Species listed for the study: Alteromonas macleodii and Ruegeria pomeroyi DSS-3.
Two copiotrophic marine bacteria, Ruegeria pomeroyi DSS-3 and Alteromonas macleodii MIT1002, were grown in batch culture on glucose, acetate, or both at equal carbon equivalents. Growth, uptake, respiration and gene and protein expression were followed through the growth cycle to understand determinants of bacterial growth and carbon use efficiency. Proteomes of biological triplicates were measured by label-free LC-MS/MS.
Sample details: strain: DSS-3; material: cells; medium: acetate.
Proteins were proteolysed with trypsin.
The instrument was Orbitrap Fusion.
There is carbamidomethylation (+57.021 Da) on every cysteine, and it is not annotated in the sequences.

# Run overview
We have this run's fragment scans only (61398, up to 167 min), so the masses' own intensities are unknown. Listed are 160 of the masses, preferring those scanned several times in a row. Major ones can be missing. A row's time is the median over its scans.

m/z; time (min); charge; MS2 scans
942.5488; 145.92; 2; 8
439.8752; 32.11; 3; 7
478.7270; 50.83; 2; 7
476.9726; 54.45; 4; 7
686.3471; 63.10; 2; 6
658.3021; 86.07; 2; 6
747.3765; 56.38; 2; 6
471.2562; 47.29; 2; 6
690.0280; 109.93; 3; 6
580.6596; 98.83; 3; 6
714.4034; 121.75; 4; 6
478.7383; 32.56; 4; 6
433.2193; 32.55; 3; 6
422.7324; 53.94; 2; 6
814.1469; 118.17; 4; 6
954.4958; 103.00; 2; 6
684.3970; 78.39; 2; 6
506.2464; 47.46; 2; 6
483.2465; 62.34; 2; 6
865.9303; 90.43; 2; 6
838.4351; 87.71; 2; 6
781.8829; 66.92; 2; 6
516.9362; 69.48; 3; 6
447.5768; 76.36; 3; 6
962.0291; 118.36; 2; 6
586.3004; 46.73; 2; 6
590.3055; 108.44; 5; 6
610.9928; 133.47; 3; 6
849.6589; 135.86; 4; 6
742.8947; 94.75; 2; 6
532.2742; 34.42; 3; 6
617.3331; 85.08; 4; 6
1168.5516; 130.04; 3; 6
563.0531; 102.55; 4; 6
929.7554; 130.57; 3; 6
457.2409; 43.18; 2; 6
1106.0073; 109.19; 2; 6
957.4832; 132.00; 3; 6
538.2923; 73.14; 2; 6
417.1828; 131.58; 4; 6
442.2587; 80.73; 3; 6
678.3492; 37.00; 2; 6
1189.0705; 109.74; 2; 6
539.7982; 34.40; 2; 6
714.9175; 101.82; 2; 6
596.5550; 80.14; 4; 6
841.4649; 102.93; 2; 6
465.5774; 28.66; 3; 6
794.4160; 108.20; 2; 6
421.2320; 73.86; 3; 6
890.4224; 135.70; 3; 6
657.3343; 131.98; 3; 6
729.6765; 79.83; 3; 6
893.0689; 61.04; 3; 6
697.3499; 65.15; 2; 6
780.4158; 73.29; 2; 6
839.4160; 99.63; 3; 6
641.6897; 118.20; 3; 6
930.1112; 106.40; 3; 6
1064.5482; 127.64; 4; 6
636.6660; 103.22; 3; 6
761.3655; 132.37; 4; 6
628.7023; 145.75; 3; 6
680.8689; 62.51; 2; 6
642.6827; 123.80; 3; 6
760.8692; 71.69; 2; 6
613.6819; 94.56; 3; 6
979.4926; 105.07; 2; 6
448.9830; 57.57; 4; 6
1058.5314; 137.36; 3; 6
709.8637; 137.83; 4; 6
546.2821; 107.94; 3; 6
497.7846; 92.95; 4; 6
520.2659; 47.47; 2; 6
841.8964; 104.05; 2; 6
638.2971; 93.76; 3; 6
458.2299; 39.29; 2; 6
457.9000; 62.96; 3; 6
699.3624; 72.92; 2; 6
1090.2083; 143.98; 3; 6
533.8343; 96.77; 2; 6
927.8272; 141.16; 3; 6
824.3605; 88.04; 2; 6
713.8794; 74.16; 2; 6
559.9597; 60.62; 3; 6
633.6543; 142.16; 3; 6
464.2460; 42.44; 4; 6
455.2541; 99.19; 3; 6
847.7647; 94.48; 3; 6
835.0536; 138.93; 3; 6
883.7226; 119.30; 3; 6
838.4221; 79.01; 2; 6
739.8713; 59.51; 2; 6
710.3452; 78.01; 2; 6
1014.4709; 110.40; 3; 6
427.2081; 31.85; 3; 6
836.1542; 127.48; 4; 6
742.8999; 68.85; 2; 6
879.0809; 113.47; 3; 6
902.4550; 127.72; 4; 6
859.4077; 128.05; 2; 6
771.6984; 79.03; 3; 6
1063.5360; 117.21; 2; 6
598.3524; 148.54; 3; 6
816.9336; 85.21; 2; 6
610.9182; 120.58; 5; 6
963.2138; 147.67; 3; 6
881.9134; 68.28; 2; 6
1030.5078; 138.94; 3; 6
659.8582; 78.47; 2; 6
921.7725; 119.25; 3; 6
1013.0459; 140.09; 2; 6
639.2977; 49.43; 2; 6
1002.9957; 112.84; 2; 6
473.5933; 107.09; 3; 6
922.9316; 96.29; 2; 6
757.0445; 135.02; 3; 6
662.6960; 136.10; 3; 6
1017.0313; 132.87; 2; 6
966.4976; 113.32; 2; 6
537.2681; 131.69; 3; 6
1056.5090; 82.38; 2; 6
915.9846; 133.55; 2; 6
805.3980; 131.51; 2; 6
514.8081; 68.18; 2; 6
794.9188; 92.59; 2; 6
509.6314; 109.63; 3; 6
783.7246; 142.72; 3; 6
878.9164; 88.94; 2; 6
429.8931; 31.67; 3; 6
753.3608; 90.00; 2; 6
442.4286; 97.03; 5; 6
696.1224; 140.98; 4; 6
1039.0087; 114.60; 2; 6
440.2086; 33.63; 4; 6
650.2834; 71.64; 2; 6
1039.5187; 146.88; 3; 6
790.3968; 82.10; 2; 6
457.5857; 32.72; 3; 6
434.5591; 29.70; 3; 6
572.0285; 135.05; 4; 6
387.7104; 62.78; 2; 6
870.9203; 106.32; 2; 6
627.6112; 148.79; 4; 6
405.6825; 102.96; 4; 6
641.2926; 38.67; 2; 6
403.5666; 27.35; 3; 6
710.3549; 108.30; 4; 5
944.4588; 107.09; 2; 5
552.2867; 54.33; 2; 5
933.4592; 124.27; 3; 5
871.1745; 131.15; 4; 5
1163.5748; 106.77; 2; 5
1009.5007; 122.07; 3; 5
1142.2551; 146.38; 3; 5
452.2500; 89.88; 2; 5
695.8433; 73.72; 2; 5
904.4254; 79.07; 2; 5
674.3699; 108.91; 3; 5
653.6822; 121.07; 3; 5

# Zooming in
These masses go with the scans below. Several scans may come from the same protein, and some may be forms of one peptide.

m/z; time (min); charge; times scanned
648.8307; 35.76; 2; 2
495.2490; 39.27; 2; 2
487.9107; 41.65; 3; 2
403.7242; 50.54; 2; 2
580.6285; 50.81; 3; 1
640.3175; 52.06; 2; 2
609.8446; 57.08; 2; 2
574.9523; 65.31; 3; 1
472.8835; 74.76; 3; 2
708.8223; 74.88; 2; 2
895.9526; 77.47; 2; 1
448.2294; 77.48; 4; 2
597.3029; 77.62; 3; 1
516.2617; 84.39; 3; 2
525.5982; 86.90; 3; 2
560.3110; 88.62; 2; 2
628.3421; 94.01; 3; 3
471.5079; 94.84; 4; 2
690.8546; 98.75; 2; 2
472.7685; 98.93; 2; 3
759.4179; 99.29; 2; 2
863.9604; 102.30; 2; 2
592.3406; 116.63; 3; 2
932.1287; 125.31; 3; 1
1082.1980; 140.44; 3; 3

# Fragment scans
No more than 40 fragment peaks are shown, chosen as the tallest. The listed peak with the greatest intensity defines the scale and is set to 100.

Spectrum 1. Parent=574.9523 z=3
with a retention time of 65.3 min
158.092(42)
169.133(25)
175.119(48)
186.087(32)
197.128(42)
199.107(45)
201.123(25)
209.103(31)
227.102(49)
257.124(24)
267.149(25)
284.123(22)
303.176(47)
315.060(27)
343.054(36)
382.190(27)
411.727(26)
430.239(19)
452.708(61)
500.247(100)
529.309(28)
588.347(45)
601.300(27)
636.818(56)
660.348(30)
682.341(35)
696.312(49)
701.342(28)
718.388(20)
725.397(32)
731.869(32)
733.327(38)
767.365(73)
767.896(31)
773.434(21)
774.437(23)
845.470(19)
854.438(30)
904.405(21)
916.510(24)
Hits: {"[-17.0265]-QIPEASASTHAGKWEK": 0.90}
Labelled peaks:
y6: 718.388
y11²⁺: 601.300
y12²⁺: 636.818
y13²⁺: 701.342
y14³⁺: 500.247
b8: 767.365
a2: 197.128

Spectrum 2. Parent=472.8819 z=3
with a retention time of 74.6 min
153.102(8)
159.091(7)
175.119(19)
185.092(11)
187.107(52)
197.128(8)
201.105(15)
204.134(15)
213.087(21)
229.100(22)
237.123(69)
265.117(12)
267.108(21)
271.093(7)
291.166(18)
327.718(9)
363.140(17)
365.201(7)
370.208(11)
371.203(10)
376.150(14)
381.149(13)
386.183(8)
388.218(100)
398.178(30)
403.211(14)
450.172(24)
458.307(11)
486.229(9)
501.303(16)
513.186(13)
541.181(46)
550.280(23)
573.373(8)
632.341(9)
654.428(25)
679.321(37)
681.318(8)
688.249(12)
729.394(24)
Hits: {"HENCFPMIPSGK": 0.90}
Labelled peaks:
y2: 204.134
y3: 291.166
y4: 388.218
y5: 501.303
y6: 632.341
y7: 729.394
y7²⁺: 365.201
b2: 267.108
b3: 381.149
b4: 541.181
b4²⁺: 271.093
b5: 688.249
y2-NH3: 187.107
y4-H2O: 370.208
b3-H2O: 363.140
a4: 513.186
internal PS: 185.092
internal PM-CO: 201.105
internal PM: 229.100

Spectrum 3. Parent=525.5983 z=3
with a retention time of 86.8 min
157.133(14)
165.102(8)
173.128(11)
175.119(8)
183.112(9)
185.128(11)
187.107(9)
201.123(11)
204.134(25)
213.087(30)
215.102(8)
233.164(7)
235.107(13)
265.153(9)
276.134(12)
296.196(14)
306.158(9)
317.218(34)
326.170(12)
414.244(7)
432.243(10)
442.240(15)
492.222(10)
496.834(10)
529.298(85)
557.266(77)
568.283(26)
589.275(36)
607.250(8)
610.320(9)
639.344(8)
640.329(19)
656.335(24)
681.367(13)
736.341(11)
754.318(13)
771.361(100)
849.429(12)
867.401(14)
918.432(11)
Hits: {"DRGIDVDFQPDLGK": 0.99}
Labelled peaks:
y2: 204.134
y3: 317.218
y4: 432.243
y5: 529.298
y5²⁺: 265.153
b4: 442.240
b5: 557.266
b6: 656.335
b7: 771.361
b8: 918.432
y2-NH3: 187.107
y6-H2O: 639.344
y6-NH3: 640.329
a4: 414.244
internal PD: 213.087
internal DV: 215.102
internal FQ: 276.134
internal PDL: 326.170

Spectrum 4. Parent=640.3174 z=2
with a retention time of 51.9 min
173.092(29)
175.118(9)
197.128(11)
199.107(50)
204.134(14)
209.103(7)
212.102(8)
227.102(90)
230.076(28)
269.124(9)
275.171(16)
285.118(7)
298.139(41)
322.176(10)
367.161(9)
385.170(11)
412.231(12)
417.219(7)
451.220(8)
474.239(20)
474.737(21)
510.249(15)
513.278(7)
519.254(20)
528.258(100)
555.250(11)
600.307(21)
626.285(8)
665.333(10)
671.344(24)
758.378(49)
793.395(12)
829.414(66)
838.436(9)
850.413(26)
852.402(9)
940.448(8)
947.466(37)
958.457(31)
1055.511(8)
Hits: {"[-17.0265]-QIPEASASTHAGK": 0.99}
Labelled peaks:
y2: 204.134
y3: 275.171
y4: 412.231
y5: 513.278
y6: 600.307
y7: 671.344
y8: 758.378
y9: 829.414
y10: 958.457
y11: 1055.511
y11²⁺: 528.258
b3: 322.176
b4: 451.220
y10-H2O: 940.448
y11-H2O²⁺: 519.254
a2: 197.128
internal PE-CO: 199.107
internal HA: 209.103
internal PE: 227.102
internal PEA: 298.139
internal PEAS: 385.170
Probably mixed in: DNTPGGATFNGAR (2+), giving y1 175.118, b2 230.076, y4 417.219, y6 665.333, y8 793.395, y9 850.413, y10 947.466

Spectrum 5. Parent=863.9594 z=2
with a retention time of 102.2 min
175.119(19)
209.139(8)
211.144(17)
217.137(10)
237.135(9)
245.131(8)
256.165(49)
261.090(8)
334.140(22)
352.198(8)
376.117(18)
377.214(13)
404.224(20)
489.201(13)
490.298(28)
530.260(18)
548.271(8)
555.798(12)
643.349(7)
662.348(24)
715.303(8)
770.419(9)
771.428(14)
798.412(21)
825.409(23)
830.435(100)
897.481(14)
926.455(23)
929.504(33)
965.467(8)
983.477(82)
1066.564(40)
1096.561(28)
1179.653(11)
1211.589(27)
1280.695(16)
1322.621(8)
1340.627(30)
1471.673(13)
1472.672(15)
Hits: {"ADFITLHVPLTDQTR": 0.99}
Labelled peaks:
y1: 175.119
y3: 404.224
y7: 830.435
y8: 929.504
y9: 1066.564
y10: 1179.653
y11: 1280.695
b3: 334.140
b5: 548.271
b7: 798.412
b8: 897.481
b12²⁺: 662.348
b5-H2O: 530.260
b6-H2O: 643.349
a7: 770.419
internal HV-CO: 209.139
internal PL: 211.144
internal HV: 237.135
internal TLH: 352.198
Probably mixed in: AALMEDLGTYGDITTR (2+), giving b3 256.165, y3 377.214, y4 490.298, y7 825.409, y8 926.455, y9 983.477, y10 1096.561, y11 1211.589, y12 1340.627, y13 1471.673

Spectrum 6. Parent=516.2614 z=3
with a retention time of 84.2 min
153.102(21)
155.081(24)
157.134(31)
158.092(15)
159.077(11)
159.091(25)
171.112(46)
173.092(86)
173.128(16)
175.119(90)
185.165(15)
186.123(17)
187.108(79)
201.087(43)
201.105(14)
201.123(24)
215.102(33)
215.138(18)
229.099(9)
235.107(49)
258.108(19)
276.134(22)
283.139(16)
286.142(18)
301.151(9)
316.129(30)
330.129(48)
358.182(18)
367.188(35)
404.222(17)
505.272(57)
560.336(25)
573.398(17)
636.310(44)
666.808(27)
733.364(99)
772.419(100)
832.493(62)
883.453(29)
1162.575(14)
Hits: {"WEVQATVPMTTQR": 0.90}
Labelled peaks:
y1: 175.119
y3: 404.222
y4: 505.272
y5: 636.310
y6: 733.364
y6²⁺: 367.188
b2: 316.129
y1-NH3: 158.092
y6-H2O²⁺: 358.182
internal QAT-H2O: 283.139
internal QAT: 301.151
imm W: 159.091

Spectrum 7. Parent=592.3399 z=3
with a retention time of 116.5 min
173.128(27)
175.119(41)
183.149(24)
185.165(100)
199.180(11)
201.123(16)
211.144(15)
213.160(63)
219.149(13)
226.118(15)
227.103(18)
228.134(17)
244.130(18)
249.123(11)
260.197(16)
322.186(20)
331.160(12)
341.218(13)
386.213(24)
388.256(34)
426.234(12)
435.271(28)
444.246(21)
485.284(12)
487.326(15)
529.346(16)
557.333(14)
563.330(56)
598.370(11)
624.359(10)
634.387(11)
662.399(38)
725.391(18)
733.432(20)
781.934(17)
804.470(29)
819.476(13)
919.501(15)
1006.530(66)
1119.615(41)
Hits: {"VLISDKLSDAAVQIFR": 0.99}
Labelled peaks:
y1: 175.119
y2: 322.186
y3: 435.271
y4: 563.330
y5: 662.399
y6: 733.432
y7: 804.470
y8: 919.501
y9: 1006.530
y10: 1119.615
y11²⁺: 624.359
y13²⁺: 725.391
y14²⁺: 781.934
b2: 213.160
a2: 185.165
internal IS-CO: 173.128
internal IS: 201.123
internal VQ: 228.134
internal DK: 244.130
internal SDK: 331.160
internal VQI: 341.218
internal ISDK: 444.246

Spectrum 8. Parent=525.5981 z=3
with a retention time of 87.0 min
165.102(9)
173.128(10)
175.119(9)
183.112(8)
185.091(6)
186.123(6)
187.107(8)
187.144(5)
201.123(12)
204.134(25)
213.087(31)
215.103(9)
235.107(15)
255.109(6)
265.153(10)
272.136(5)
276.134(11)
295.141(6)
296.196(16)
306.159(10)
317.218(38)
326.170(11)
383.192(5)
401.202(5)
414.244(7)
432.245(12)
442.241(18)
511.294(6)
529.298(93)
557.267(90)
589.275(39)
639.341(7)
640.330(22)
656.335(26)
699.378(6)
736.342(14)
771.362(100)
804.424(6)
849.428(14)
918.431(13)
The same precursor as scan 3 and at about the same time. Recurring here: scan 3's b6, b7, b8, y2, y3, y4, y5 and y5²⁺.
Hits: {"DRGIDVDFQPDLGK": 0.99}
Labelled peaks:
y2: 204.134
y3: 317.218
y4: 432.245
y5: 529.298
y5²⁺: 265.153
y7: 804.424
b2: 272.136
b4: 442.241
b5: 557.267
b6: 656.335
b7: 771.362
b8: 918.431
y2-H2O: 186.123
y2-NH3: 187.107
y6-H2O: 639.341
y6-NH3: 640.330
b2-NH3: 255.109
a4: 414.244
internal PD-CO: 185.091
internal PD: 213.087
internal DV: 215.103
internal FQ: 276.134
internal PDL: 326.170
internal PDLG: 383.192

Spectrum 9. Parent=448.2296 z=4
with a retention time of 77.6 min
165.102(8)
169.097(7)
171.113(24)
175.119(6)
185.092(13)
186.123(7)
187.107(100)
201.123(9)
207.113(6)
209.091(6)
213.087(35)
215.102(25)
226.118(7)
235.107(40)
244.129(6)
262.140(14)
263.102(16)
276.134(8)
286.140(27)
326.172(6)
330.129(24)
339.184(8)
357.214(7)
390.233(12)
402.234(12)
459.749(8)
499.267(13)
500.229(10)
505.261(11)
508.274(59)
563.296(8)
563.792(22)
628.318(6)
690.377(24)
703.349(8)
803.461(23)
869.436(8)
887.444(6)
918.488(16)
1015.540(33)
Hits: {"GIDVDFQPDLGKDKDK": 0.99}
Labelled peaks:
y2: 262.140
y3: 390.233
y4: 505.261
y6: 690.377
y7: 803.461
y7²⁺: 402.234
y8: 918.488
y8²⁺: 459.749
y9: 1015.540
y9²⁺: 508.274
y9³⁺: 339.184
y12²⁺: 703.349
b2: 171.113
b3: 286.140
b5: 500.229
y2-H2O: 244.129
y3-NH3²⁺: 187.107
y9-H2O²⁺: 499.267
y10-H2O²⁺: 563.296
y10-NH3²⁺: 563.792
internal PD-CO: 185.092
internal GK: 186.123
internal PD: 213.087
internal DV: 215.102
internal QP: 226.118
internal DF-CO: 235.107
internal DF: 263.102
internal FQ: 276.134
internal PDL: 326.172
internal DVD: 330.129

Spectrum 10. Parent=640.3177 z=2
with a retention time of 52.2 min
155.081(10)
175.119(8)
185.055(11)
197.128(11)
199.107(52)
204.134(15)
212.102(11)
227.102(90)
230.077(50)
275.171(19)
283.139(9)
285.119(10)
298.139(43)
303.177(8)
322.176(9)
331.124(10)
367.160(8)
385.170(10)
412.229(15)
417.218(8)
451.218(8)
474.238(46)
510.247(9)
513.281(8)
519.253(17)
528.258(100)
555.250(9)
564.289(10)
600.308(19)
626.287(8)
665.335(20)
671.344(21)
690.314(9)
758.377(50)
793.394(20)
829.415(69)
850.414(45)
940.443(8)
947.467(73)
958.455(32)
Same precursor as scan 4 and at about the same time. The peaks in common include that scan's y4, y5, y6, y7, y8, y9, y10 and y11²⁺.
Hits: {"[-17.0265]-QIPEASASTHAGK": 0.99}
Labelled peaks:
y2: 204.134
y3: 275.171
y4: 412.229
y5: 513.281
y6: 600.308
y7: 671.344
y8: 758.377
y9: 829.415
y10: 958.455
y11²⁺: 528.258
b3: 322.176
b4: 451.218
y10-H2O: 940.443
y11-H2O²⁺: 519.253
a2: 197.128
internal PE-CO: 199.107
internal PE: 227.102
internal PEA: 298.139
internal PEAS: 385.170
Probably mixed in: DNTPGGATFNGAR (2+), giving y1 175.119, b2 230.077, y3 303.177, b3 331.124, y4 417.218, y5 564.289, y6 665.335, y8 793.394, y9 850.414, y10 947.467

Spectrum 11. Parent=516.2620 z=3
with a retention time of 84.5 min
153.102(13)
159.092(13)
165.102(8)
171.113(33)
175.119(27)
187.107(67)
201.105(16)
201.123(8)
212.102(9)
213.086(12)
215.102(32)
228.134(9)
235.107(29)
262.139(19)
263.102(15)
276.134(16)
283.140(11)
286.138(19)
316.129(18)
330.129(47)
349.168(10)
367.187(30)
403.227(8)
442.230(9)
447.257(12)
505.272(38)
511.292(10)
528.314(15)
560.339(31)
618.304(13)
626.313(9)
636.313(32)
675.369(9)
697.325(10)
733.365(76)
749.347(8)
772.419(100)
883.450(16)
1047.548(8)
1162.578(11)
Against scan 9, the neutral mass is about 243.13 Da lighter. The peaks in common include that scan's b2, b3 and y2. Shifted by that mass: that scan's y6 to 447.257 (y4 here), y7 to 560.339 (y5 here), y8 to 675.369 (y6 here), y9 to 772.419 (y7 here).
Hits: {"GIDVDFQPDLGKDK": 0.99}
Labelled peaks:
y2: 262.139
y4: 447.257
y5: 560.339
y6: 675.369
y7: 772.419
y9: 1047.548
y10: 1162.578
b2: 171.113
b3: 286.138
y3-NH3²⁺: 187.107
y8-NH3: 883.450
y8-NH3²⁺: 442.230
b2-H2O: 153.102
internal DVD: 330.129
internal PDLGKD: 626.313

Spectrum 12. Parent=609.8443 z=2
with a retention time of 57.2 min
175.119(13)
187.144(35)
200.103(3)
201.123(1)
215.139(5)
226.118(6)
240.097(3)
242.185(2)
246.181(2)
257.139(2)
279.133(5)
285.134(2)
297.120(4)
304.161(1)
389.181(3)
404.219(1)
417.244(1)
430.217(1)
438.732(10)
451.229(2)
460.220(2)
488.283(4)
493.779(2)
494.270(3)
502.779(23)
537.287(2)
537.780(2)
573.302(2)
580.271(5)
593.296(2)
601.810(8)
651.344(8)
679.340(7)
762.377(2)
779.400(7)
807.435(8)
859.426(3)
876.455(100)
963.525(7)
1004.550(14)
Hits: {"TIKPQYALER": 0.99}
Labelled peaks:
y1: 175.119
y2: 304.161
y3: 417.244
y4: 488.283
y5: 651.344
y6: 779.400
y7: 876.455
y7²⁺: 438.732
y8: 1004.550
y8²⁺: 502.779
b2: 215.139
y6-NH3: 762.377
y7-NH3: 859.426
y7-NH3²⁺: 430.217
y8-H2O²⁺: 493.779
y8-NH3²⁺: 494.270
a2: 187.144
internal PQ: 226.118
internal IK: 242.185
internal PQY: 389.181
internal PQYA: 460.220
internal PQYAL: 573.302

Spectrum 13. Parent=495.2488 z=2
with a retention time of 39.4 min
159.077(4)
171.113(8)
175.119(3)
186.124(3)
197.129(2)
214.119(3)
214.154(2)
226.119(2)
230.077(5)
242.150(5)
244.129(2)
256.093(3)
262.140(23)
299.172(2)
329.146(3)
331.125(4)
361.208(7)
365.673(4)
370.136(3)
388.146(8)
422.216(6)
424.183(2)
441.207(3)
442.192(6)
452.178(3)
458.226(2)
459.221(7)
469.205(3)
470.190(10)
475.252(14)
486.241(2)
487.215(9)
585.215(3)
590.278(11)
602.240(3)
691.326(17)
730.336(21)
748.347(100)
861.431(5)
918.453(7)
Hits: {"AGIGTDNVDK": 0.99}
Labelled peaks:
y2: 262.140
y3: 361.208
y4: 475.252
y5: 590.278
y6: 691.326
y7: 748.347
y8: 861.431
y9: 918.453
b3: 242.150
b4: 299.172
y2-H2O: 244.129
y4-NH3: 458.226
y7-H2O: 730.336
y7-H2O²⁺: 365.673
y8-H2O²⁺: 422.216
a3: 214.154
prec-H2O²⁺: 486.241
internal GT: 159.077
internal GI: 171.113
internal NV-CO: 186.124
internal NV: 214.119
internal DN: 230.077
internal DNV: 329.146
internal TDN: 331.125
internal GTDN: 388.146

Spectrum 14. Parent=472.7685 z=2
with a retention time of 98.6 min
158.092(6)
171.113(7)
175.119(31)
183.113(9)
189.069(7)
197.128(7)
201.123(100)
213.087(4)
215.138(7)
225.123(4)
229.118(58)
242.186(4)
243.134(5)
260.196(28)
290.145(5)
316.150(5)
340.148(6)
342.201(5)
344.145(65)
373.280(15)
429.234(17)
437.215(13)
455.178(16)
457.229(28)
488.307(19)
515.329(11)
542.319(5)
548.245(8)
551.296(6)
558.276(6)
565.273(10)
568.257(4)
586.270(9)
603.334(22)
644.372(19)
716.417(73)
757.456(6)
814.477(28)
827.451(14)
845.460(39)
Hits: {"VELDDLLK": 0.99}
Labelled peaks:
y2: 260.196
y3: 373.280
y4: 488.307
y5: 603.334
y6: 716.417
y7: 845.460
b2: 229.118
b3: 342.201
b4: 457.229
y2-H2O: 242.186
y7-H2O: 827.451
a2: 201.123
a4: 429.234
internal EL-CO: 215.138
internal EL-H2O: 225.123
internal EL: 243.134
internal LDD: 344.145

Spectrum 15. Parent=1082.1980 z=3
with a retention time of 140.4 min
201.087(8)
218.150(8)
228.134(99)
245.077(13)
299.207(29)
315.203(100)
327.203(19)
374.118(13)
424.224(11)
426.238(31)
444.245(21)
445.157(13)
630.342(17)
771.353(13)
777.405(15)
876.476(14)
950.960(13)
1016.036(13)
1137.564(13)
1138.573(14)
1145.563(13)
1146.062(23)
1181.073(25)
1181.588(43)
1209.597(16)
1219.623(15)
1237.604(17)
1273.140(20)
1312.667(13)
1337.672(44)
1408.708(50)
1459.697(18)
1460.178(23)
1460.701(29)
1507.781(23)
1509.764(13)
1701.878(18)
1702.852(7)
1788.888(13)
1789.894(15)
Hits: {"GGLVDEEALAEMLQSGHVAGAAFDVFSVEPAK": 0.99}
Labelled peaks:
y2: 218.150
y3: 315.203
y4: 444.245
y6: 630.342
y7: 777.405
y8: 876.476
y10: 1138.573
y13: 1337.672
y14: 1408.708
y15: 1507.781
y17: 1701.878
y18: 1788.888
y22²⁺: 1145.563
y23²⁺: 1181.073
y25²⁺: 1273.140
y28²⁺: 1459.697
b3: 228.134
b4: 327.203
b8: 771.353
y4-H2O: 426.238
b5-H2O: 424.224
a4: 299.207
internal EA: 201.087
internal DE: 245.077
internal DEE: 374.118
internal DEEA: 445.157
y22²⁺ iso1: 1146.062
y18 iso1: 1789.894

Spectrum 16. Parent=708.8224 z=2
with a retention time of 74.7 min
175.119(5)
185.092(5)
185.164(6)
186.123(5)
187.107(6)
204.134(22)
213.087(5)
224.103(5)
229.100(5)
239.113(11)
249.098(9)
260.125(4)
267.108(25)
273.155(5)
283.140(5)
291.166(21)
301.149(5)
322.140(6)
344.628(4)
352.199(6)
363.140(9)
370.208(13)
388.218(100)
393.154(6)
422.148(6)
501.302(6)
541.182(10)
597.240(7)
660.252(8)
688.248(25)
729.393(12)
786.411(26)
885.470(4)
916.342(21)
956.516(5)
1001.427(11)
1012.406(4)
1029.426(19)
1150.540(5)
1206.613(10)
The same neutral mass as scan 2, at another charge and at about the same time. The peaks in common include that scan's b2, b4, b5, y2, y3, y4, y5 and y7.
Hits: {"HENCFPMIPSGK": 0.99}
Labelled peaks:
y2: 204.134
y3: 291.166
y4: 388.218
y5: 501.302
y7: 729.393
y10: 1150.540
b2: 267.108
b4: 541.182
b5: 688.248
b6²⁺: 393.154
b7: 916.342
b8: 1029.426
y2-H2O: 186.123
y2-NH3: 187.107
y3-H2O: 273.155
y4-H2O: 370.208
b2-H2O: 249.098
b3-H2O: 363.140
b8-NH3: 1012.406
a2: 239.113
a5: 660.252
a8: 1001.427
internal PS: 185.092
internal PM: 229.100
internal NCF: 422.148

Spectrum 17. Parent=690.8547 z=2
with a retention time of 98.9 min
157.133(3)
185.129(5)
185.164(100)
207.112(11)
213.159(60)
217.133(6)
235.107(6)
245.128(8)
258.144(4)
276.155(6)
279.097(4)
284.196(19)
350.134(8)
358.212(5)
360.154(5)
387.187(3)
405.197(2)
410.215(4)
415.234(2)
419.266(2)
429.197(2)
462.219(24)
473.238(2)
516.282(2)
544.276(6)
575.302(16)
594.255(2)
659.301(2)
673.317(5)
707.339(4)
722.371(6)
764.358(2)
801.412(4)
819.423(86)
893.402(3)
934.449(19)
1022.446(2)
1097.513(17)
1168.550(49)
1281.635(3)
Hits: {"VIAYDPFLGEEK": 0.99}
Labelled peaks:
y2: 276.155
y3: 405.197
y4: 462.219
y5: 575.302
y6: 722.371
y7: 819.423
y7²⁺: 410.215
y8: 934.449
y9: 1097.513
y10: 1168.550
y11: 1281.635
b2: 213.159
b3: 284.196
y2-H2O: 258.144
y3-H2O: 387.187
y7-H2O: 801.412
b5-H2O: 544.276
a2: 185.164
internal IA-CO: 157.133
internal IA: 185.129
internal AY-CO: 207.112
internal PF-CO: 217.133
internal AY: 235.107
internal PF: 245.128
internal YD: 279.097
internal AYD: 350.134
internal PFL: 358.212
internal DPF: 360.154
internal PFLG: 415.234
internal LGEE: 429.197
internal DPFL: 473.238
internal PFLGEE: 673.317

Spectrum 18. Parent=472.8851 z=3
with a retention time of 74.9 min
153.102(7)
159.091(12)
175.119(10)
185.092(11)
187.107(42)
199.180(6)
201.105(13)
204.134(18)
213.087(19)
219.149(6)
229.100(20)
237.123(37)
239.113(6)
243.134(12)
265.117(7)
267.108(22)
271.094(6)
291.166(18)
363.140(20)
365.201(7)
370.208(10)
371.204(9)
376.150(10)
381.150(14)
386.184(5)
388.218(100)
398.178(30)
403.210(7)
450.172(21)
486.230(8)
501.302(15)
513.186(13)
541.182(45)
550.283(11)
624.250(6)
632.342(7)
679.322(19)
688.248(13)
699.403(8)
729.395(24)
The same neutral mass as scan 16, in a different charge state and at about the same time. Shared peaks include that scan's b2, b4, b5, y2, y3, y4, y5 and y7.
Hits: {"HENCFPMIPSGK": 0.99}
Labelled peaks:
y2: 204.134
y3: 291.166
y4: 388.218
y5: 501.302
y6: 632.342
y7: 729.395
y7²⁺: 365.201
b2: 267.108
b3: 381.150
b4: 541.182
b4²⁺: 271.094
b5: 688.248
y2-NH3: 187.107
y4-H2O: 370.208
b3-H2O: 363.140
a2: 239.113
a4: 513.186
internal PS: 185.092
internal PM-CO: 201.105
internal PM: 229.100

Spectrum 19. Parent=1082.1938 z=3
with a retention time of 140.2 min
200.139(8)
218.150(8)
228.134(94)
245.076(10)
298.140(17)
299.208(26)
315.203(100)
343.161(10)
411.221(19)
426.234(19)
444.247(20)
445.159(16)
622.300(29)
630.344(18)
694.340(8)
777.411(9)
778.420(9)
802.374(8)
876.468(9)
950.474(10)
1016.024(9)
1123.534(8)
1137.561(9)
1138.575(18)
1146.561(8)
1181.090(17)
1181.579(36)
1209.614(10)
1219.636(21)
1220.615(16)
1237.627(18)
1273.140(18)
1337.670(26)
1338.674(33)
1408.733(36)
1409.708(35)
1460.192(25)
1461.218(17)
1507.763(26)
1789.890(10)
The same precursor as scan 15 and at about the same time. Recurring here: that scan's y4, y6, y7, y10, y13, y15, y23²⁺ and y25²⁺.
Hits: {"GGLVDEEALAEMLQSGHVAGAAFDVFSVEPAK": 0.90}
Labelled peaks:
y2: 218.150
y3: 315.203
y4: 444.247
y6: 630.344
y7: 777.411
y10: 1138.575
y11: 1209.614
y13: 1337.670
y15: 1507.763
y23²⁺: 1181.090
y24²⁺: 1237.627
y25²⁺: 1273.140
b3: 228.134
y4-H2O: 426.234
y19-NH3²⁺: 950.474
a3: 200.139
internal DE: 245.076
internal EPA: 298.140
internal DEEA: 445.159
y13 iso1: 1338.674

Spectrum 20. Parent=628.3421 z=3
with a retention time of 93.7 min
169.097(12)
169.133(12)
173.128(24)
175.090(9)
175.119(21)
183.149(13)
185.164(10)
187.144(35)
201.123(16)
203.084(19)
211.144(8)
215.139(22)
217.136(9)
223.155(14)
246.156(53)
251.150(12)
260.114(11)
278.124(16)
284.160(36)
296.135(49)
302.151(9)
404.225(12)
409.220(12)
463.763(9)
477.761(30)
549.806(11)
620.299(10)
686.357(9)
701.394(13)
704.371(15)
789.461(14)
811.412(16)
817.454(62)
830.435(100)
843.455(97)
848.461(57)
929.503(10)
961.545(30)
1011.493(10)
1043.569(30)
Compared with scan 5, the neutral mass is about 156.10 Da heavier. Recurring here: that scan's y1, y3, y7 and y8. Moved by the same mass: that scan's b5 to 704.371 (b6 here).
Hits: {"RADFITLHVPLTDQTR": 0.90}
Labelled peaks:
y1: 175.119
y3: 404.225
y5: 620.299
y7: 830.435
y8: 929.503
b6: 704.371
b7: 817.454
b8²⁺: 477.761
b6-H2O: 686.357
a7: 789.461

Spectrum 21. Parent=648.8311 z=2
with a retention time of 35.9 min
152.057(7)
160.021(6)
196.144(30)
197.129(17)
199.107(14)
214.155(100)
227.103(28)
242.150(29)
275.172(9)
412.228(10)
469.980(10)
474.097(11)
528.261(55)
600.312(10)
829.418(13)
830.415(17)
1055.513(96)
Relative to scan 10, the neutral mass is about 17.03 Da heavier. Shared peaks include scan 10's y3, y4, y6, y9 and y11²⁺.
Hits: {"QIPEASASTHAGK": 0.90}
Labelled peaks:
y3: 275.172
y4: 412.228
y6: 600.312
y9: 829.418
y11: 1055.513
y11²⁺: 528.261
b2: 242.150
a2: 214.155
internal PE-CO: 199.107
internal PE: 227.103

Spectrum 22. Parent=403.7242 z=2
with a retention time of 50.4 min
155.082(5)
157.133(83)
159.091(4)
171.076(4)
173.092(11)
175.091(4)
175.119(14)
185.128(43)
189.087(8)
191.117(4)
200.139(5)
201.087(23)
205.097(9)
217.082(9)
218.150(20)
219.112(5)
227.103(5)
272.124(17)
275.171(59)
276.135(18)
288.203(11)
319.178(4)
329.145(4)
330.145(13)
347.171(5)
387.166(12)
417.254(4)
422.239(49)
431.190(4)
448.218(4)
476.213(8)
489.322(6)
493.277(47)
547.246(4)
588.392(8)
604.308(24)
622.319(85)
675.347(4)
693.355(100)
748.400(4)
Hits: {"LAEAFGAK": 0.99}
Labelled peaks:
y2: 218.150
y3: 275.171
y4: 422.239
y5: 493.277
y6: 622.319
y7: 693.355
b2: 185.128
y2-H2O: 200.139
y6-H2O: 604.308
y7-H2O: 675.347
a2: 157.133
internal AE-CO: 173.092
internal AF-CO: 191.117
internal AE: 201.087
internal FG: 205.097
internal AF: 219.112
internal AEA: 272.124
internal AFG: 276.135
internal AFGA: 347.171

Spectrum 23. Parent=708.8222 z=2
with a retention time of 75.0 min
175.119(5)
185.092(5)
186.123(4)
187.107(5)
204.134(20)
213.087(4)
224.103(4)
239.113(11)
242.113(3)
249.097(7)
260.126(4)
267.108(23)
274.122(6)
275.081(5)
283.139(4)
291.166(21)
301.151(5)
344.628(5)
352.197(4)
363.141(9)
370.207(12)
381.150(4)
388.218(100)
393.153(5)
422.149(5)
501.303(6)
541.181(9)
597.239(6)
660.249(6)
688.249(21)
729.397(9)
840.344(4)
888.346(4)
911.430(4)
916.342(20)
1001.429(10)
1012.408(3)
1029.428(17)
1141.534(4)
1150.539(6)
The same precursor as scan 16 and at about the same time. Recurring here: that scan's b7, b8, y2, y3, y4, y5, y7 and y10.
Hits: {"HENCFPMIPSGK": 0.99}
Labelled peaks:
y2: 204.134
y3: 291.166
y4: 388.218
y5: 501.303
y7: 729.397
y10: 1150.539
b2: 267.108
b3: 381.150
b4: 541.181
b5: 688.249
b6²⁺: 393.153
b7: 916.342
b8: 1029.428
y2-H2O: 186.123
y2-NH3: 187.107
y4-H2O: 370.207
b2-H2O: 249.097
b3-H2O: 363.141
b8-NH3: 1012.408
a2: 239.113
a7: 888.346
a8: 1001.429
internal PS: 185.092
internal PSG-H2O: 224.103
internal PSG: 242.113
internal NC: 275.081
internal NCF: 422.149

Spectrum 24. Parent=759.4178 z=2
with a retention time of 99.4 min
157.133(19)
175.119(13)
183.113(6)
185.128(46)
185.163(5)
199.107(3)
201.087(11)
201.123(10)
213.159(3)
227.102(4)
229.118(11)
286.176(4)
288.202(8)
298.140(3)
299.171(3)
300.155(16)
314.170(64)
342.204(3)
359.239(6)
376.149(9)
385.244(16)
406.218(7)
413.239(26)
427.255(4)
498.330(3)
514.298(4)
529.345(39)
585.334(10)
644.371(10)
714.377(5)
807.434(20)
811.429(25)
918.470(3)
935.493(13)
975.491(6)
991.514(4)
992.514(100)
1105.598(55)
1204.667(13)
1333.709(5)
Hits: {"LAEVIGQYDGLAIR": 0.99}
Labelled peaks:
y1: 175.119
y2: 288.202
y3: 359.239
y5: 529.345
y6: 644.371
y7: 807.434
y8: 935.493
y9: 992.514
y10: 1105.598
y11: 1204.667
y12: 1333.709
b2: 185.128
b3: 314.170
b4: 413.239
y8-NH3: 918.470
y9-NH3: 975.491
a2: 157.133
a3: 286.176
a4: 385.244
internal VI-CO: 185.163
internal AE: 201.087
internal EV-CO: 201.123
internal VI: 213.159
internal EV: 229.118
internal IGQ: 299.171
internal AEV: 300.155
internal EVI: 342.204
Probably mixed in: IKEFTGISDPYDVPEAPELR (3+), giving y4 514.298, y5 585.334, y6 714.377, y7 811.429, b9 991.514

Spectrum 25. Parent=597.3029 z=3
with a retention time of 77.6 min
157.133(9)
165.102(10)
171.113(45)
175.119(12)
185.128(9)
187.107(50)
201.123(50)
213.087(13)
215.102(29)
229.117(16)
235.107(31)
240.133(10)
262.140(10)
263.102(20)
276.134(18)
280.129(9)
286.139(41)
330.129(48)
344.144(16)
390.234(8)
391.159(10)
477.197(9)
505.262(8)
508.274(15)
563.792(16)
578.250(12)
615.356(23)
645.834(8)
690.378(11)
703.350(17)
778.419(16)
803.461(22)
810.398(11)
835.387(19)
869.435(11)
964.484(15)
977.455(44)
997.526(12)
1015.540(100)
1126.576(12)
The same neutral mass as scan 9, in a different charge state and at about the same time. Recurring here: scan 9's y2, y3, y4, y6, y7, y9, y9²⁺ and y12²⁺.
Hits: {"GIDVDFQPDLGKDKDK": 0.99}
Labelled peaks:
y2: 262.140
y3: 390.234
y4: 505.262
y6: 690.378
y7: 803.461
y9: 1015.540
y9²⁺: 508.274
y11²⁺: 645.834
y12²⁺: 703.350
y14²⁺: 810.398
b2: 171.113
b3: 286.139
y3-NH3²⁺: 187.107
y9-H2O: 997.526
y10-NH3: 1126.576
y10-NH3²⁺: 563.792
internal PD: 213.087
internal DV: 215.102
internal DF-CO: 235.107
internal DF: 263.102
internal FQ: 276.134
internal DVD: 330.129
internal DFQ: 391.159
internal DVDF: 477.197
Probably mixed in: DIDAYGGLVNR (2+), giving y1 175.119, b2 229.117, b3 344.144, y6 615.356, y7 778.419, y9 964.484

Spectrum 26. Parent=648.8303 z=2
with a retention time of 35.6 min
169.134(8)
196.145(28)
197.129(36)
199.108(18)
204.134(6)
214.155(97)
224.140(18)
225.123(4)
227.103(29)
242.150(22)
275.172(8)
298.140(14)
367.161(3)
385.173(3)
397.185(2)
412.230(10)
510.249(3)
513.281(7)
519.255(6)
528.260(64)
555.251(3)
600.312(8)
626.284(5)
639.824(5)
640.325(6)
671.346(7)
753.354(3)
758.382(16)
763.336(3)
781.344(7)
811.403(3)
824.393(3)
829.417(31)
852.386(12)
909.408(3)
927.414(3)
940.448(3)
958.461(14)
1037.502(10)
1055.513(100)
The same precursor as scan 21 and at about the same time. The peaks in common include scan 21's b2, y3, y4, y6, y9, y11 and y11²⁺.
Hits: {"QIPEASASTHAGK": 0.99}
Labelled peaks:
y2: 204.134
y3: 275.172
y4: 412.230
y5: 513.281
y6: 600.312
y7: 671.346
y8: 758.382
y9: 829.417
y10: 958.461
y11: 1055.513
y11²⁺: 528.260
b2: 242.150
y9-H2O: 811.403
y10-H2O: 940.448
y11-H2O: 1037.502
y11-H2O²⁺: 519.255
b2-H2O: 224.140
b2-NH3: 225.123
a2: 214.155
prec-H2O²⁺: 639.824
prec-NH3²⁺: 640.325
internal PE-CO: 199.108
internal PE: 227.103
internal PEA: 298.140
internal PEAS: 385.173
internal ASTH: 397.185

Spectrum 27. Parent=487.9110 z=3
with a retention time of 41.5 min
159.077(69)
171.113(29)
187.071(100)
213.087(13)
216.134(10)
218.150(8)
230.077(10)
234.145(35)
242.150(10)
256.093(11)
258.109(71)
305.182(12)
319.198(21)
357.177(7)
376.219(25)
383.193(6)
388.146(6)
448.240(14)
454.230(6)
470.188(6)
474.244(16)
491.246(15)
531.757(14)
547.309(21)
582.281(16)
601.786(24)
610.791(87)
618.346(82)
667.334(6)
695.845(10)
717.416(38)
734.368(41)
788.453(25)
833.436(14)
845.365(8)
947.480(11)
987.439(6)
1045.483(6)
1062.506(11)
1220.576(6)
Compared with scan 13, the neutral mass is about 472.23 Da heavier. Shared peaks include that scan's b3. Shifted by that mass: that scan's y2 to 734.368 (y7 here), y3 to 833.436 (y8 here), y4 to 947.480 (y9 here), y5 to 1062.506 (y10 here), y7 to 1220.576 (y12 here).
Hits: {"AGIGTDNVDKDAASK": 0.99}
Labelled peaks:
y2: 234.145
y3: 305.182
y4: 376.219
y5: 491.246
y7: 734.368
y8: 833.436
y9: 947.480
y9²⁺: 474.244
y10: 1062.506
y10²⁺: 531.757
y11²⁺: 582.281
y12: 1220.576
y12²⁺: 610.791
y13²⁺: 667.334
y14²⁺: 695.845
b3: 242.150
y2-H2O: 216.134
y10-NH3: 1045.483
y12-H2O²⁺: 601.786
internal GTDN: 388.146
Probably mixed in: DAAVAVETAK (2+), giving b2 187.071, y2 218.150, b3 258.109, y3 319.198, b4 357.177, y4 448.240, y5 547.309, y6 618.346, y7 717.416, y8 788.453

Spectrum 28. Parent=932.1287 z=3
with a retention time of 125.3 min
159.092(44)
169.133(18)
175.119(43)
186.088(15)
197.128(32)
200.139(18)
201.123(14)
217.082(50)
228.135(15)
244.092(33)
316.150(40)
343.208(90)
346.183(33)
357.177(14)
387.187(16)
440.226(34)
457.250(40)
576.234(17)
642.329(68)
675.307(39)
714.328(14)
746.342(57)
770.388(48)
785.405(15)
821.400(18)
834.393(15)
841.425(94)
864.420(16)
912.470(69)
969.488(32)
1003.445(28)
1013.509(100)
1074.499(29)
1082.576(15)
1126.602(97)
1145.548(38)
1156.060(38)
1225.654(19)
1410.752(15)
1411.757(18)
Hits: no confident match

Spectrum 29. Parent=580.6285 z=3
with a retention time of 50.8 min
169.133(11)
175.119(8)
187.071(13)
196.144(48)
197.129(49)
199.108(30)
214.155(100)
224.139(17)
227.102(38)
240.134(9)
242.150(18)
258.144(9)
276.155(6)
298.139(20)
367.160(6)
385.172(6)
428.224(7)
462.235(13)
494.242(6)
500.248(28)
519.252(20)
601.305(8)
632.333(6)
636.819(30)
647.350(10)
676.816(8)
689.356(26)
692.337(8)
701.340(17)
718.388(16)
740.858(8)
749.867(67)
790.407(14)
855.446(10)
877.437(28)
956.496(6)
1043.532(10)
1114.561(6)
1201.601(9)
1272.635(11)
Compared with scan 1, the neutral mass is about 17.03 Da heavier. The peaks in common include scan 1's y6, y11²⁺, y12²⁺, y13²⁺ and y14³⁺.
Hits: {"QIPEASASTHAGKWEK": 0.99}
Labelled peaks:
y2: 276.155
y3: 462.235
y5: 647.350
y6: 718.388
y7: 855.446
y7²⁺: 428.224
y8: 956.496
y9: 1043.532
y10: 1114.561
y11: 1201.601
y11²⁺: 601.305
y12: 1272.635
y12²⁺: 636.819
y13²⁺: 701.340
y14²⁺: 749.867
y14³⁺: 500.248
b2: 242.150
y2-H2O: 258.144
y13-H2O²⁺: 692.337
y14-H2O²⁺: 740.858
b2-H2O: 224.139
a2: 214.155
internal PE-CO: 199.108
internal PE: 227.102
internal PEA: 298.139
internal PEAS: 385.172

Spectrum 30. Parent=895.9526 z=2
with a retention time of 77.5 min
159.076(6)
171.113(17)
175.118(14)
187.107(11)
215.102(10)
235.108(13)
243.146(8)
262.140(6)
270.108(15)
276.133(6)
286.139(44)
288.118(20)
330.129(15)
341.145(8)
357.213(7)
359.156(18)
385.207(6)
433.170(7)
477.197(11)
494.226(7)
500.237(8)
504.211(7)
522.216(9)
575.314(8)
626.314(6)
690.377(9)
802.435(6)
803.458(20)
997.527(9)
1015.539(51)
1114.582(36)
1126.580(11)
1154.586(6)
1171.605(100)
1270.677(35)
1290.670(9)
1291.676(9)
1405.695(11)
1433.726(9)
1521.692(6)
Hits: {"GIDVDFQPDLGKDKDK isolated at M+1": 0.99}
Labelled peaks:
y2: 262.140
y6: 690.377
y7: 803.458
y9: 1015.539
y11: 1290.670
y12: 1405.695
b2: 171.113
b3: 286.139
b4: 385.207
b5: 500.237
y9-H2O: 997.527
y10-NH3: 1126.580
a4: 357.213
internal DVD: 330.129
internal QPD: 341.145
internal DKD: 359.156
internal DVDF: 477.197
internal PDLGKD: 626.314
y11 iso1: 1291.676

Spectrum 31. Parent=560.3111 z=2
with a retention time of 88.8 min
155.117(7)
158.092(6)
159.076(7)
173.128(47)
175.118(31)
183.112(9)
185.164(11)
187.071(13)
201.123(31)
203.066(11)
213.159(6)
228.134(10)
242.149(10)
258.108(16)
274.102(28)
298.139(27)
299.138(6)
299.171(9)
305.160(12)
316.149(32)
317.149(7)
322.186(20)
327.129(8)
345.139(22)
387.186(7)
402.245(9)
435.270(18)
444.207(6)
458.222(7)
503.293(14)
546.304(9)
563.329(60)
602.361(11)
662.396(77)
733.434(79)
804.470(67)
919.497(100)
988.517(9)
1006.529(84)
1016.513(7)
Compared with scan 7, the neutral mass is about 655.39 Da lighter. Recurring here: scan 7's y2, y3, y4, y5, y6, y7, y8 and y9.
Hits: {"LSDAAVQIFR": 0.99}
Labelled peaks:
y1: 175.118
y2: 322.186
y3: 435.270
y4: 563.329
y5: 662.396
y6: 733.434
y7: 804.470
y8: 919.497
y9: 1006.529
b2: 201.123
b3: 316.149
b4: 387.186
b5: 458.222
y1-NH3: 158.092
y2-NH3: 305.160
y4-NH3: 546.304
y9-H2O: 988.517
b2-H2O: 183.112
b3-H2O: 298.139
a2: 173.128
internal DA-CO: 159.076
internal DA: 187.071
internal SD: 203.066
internal VQ: 228.134
internal QI: 242.149
internal DAA: 258.108
internal SDA: 274.102
internal AVQ: 299.171
internal SDAA: 345.139

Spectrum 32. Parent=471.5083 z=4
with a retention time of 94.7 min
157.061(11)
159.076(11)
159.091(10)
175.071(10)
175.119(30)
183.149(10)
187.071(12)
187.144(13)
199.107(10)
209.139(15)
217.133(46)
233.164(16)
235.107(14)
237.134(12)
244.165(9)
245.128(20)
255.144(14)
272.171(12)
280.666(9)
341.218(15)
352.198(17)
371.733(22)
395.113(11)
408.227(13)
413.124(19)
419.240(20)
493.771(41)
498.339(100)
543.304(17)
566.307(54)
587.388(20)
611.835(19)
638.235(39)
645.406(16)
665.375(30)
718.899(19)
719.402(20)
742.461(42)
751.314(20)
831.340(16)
Hits: not identified

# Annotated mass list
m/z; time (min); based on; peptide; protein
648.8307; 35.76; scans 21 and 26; QIPEASASTHAGK; serA
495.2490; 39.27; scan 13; AGIGTDNVDK; serA
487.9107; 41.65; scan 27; AGIGTDNVDKDAASK; serA
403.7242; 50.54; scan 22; LAEAFGAK; ilvB
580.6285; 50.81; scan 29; QIPEASASTHAGKWEK; serA
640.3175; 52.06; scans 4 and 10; [-17.0265]-QIPEASASTHAGK; serA
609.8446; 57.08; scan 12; TIKPQYALER; ilvB
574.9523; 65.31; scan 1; [-17.0265]-QIPEASASTHAGKWEK; serA
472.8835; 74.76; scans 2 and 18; HENCFPMIPSGK; ilvB
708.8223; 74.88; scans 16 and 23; HENCFPMIPSGK; ilvB
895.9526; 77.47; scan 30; GIDVDFQPDLGKDKDK isolated at M+1; serA
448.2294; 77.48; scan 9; GIDVDFQPDLGKDKDK; serA
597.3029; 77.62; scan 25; GIDVDFQPDLGKDKDK; serA
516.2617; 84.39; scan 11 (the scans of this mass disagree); GIDVDFQPDLGKDK; serA
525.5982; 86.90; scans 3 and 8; DRGIDVDFQPDLGK; serA
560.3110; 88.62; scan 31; LSDAAVQIFR; serA
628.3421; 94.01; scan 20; RADFITLHVPLTDQTR; serA
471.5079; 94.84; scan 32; unknown; -
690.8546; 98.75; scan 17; VIAYDPFLGEEK; serA
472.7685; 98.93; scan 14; VELDDLLK; serA
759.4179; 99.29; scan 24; LAEVIGQYDGLAIR; serA
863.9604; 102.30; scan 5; ADFITLHVPLTDQTR; serA
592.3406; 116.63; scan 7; VLISDKLSDAAVQIFR; serA
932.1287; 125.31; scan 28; unknown; -
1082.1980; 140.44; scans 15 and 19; GGLVDEEALAEMLQSGHVAGAAFDVFSVEPAK; serA

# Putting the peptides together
- Scans 1, 3, 4, 5, 7, 8, 9, 10, 11, 13, 14, 15, 17, 19, 20, 21, 24, 25, 26, 27, 29, 30 and 31: 15 peptides of D-3-phosphoglycerate dehydrogenase (serA, Q5LN57). These scans cover residues 5-52, 74-88, 118-133, 169-180, 189-212 and 235-266 of its 531 residues.
- Scans 2, 12, 16, 18, 22 and 23: 3 peptides of Acetolactate synthase (ilvB, Q3V7J4). These scans cover residues 371-380, 508-515 and 548-559 of its 583 residues.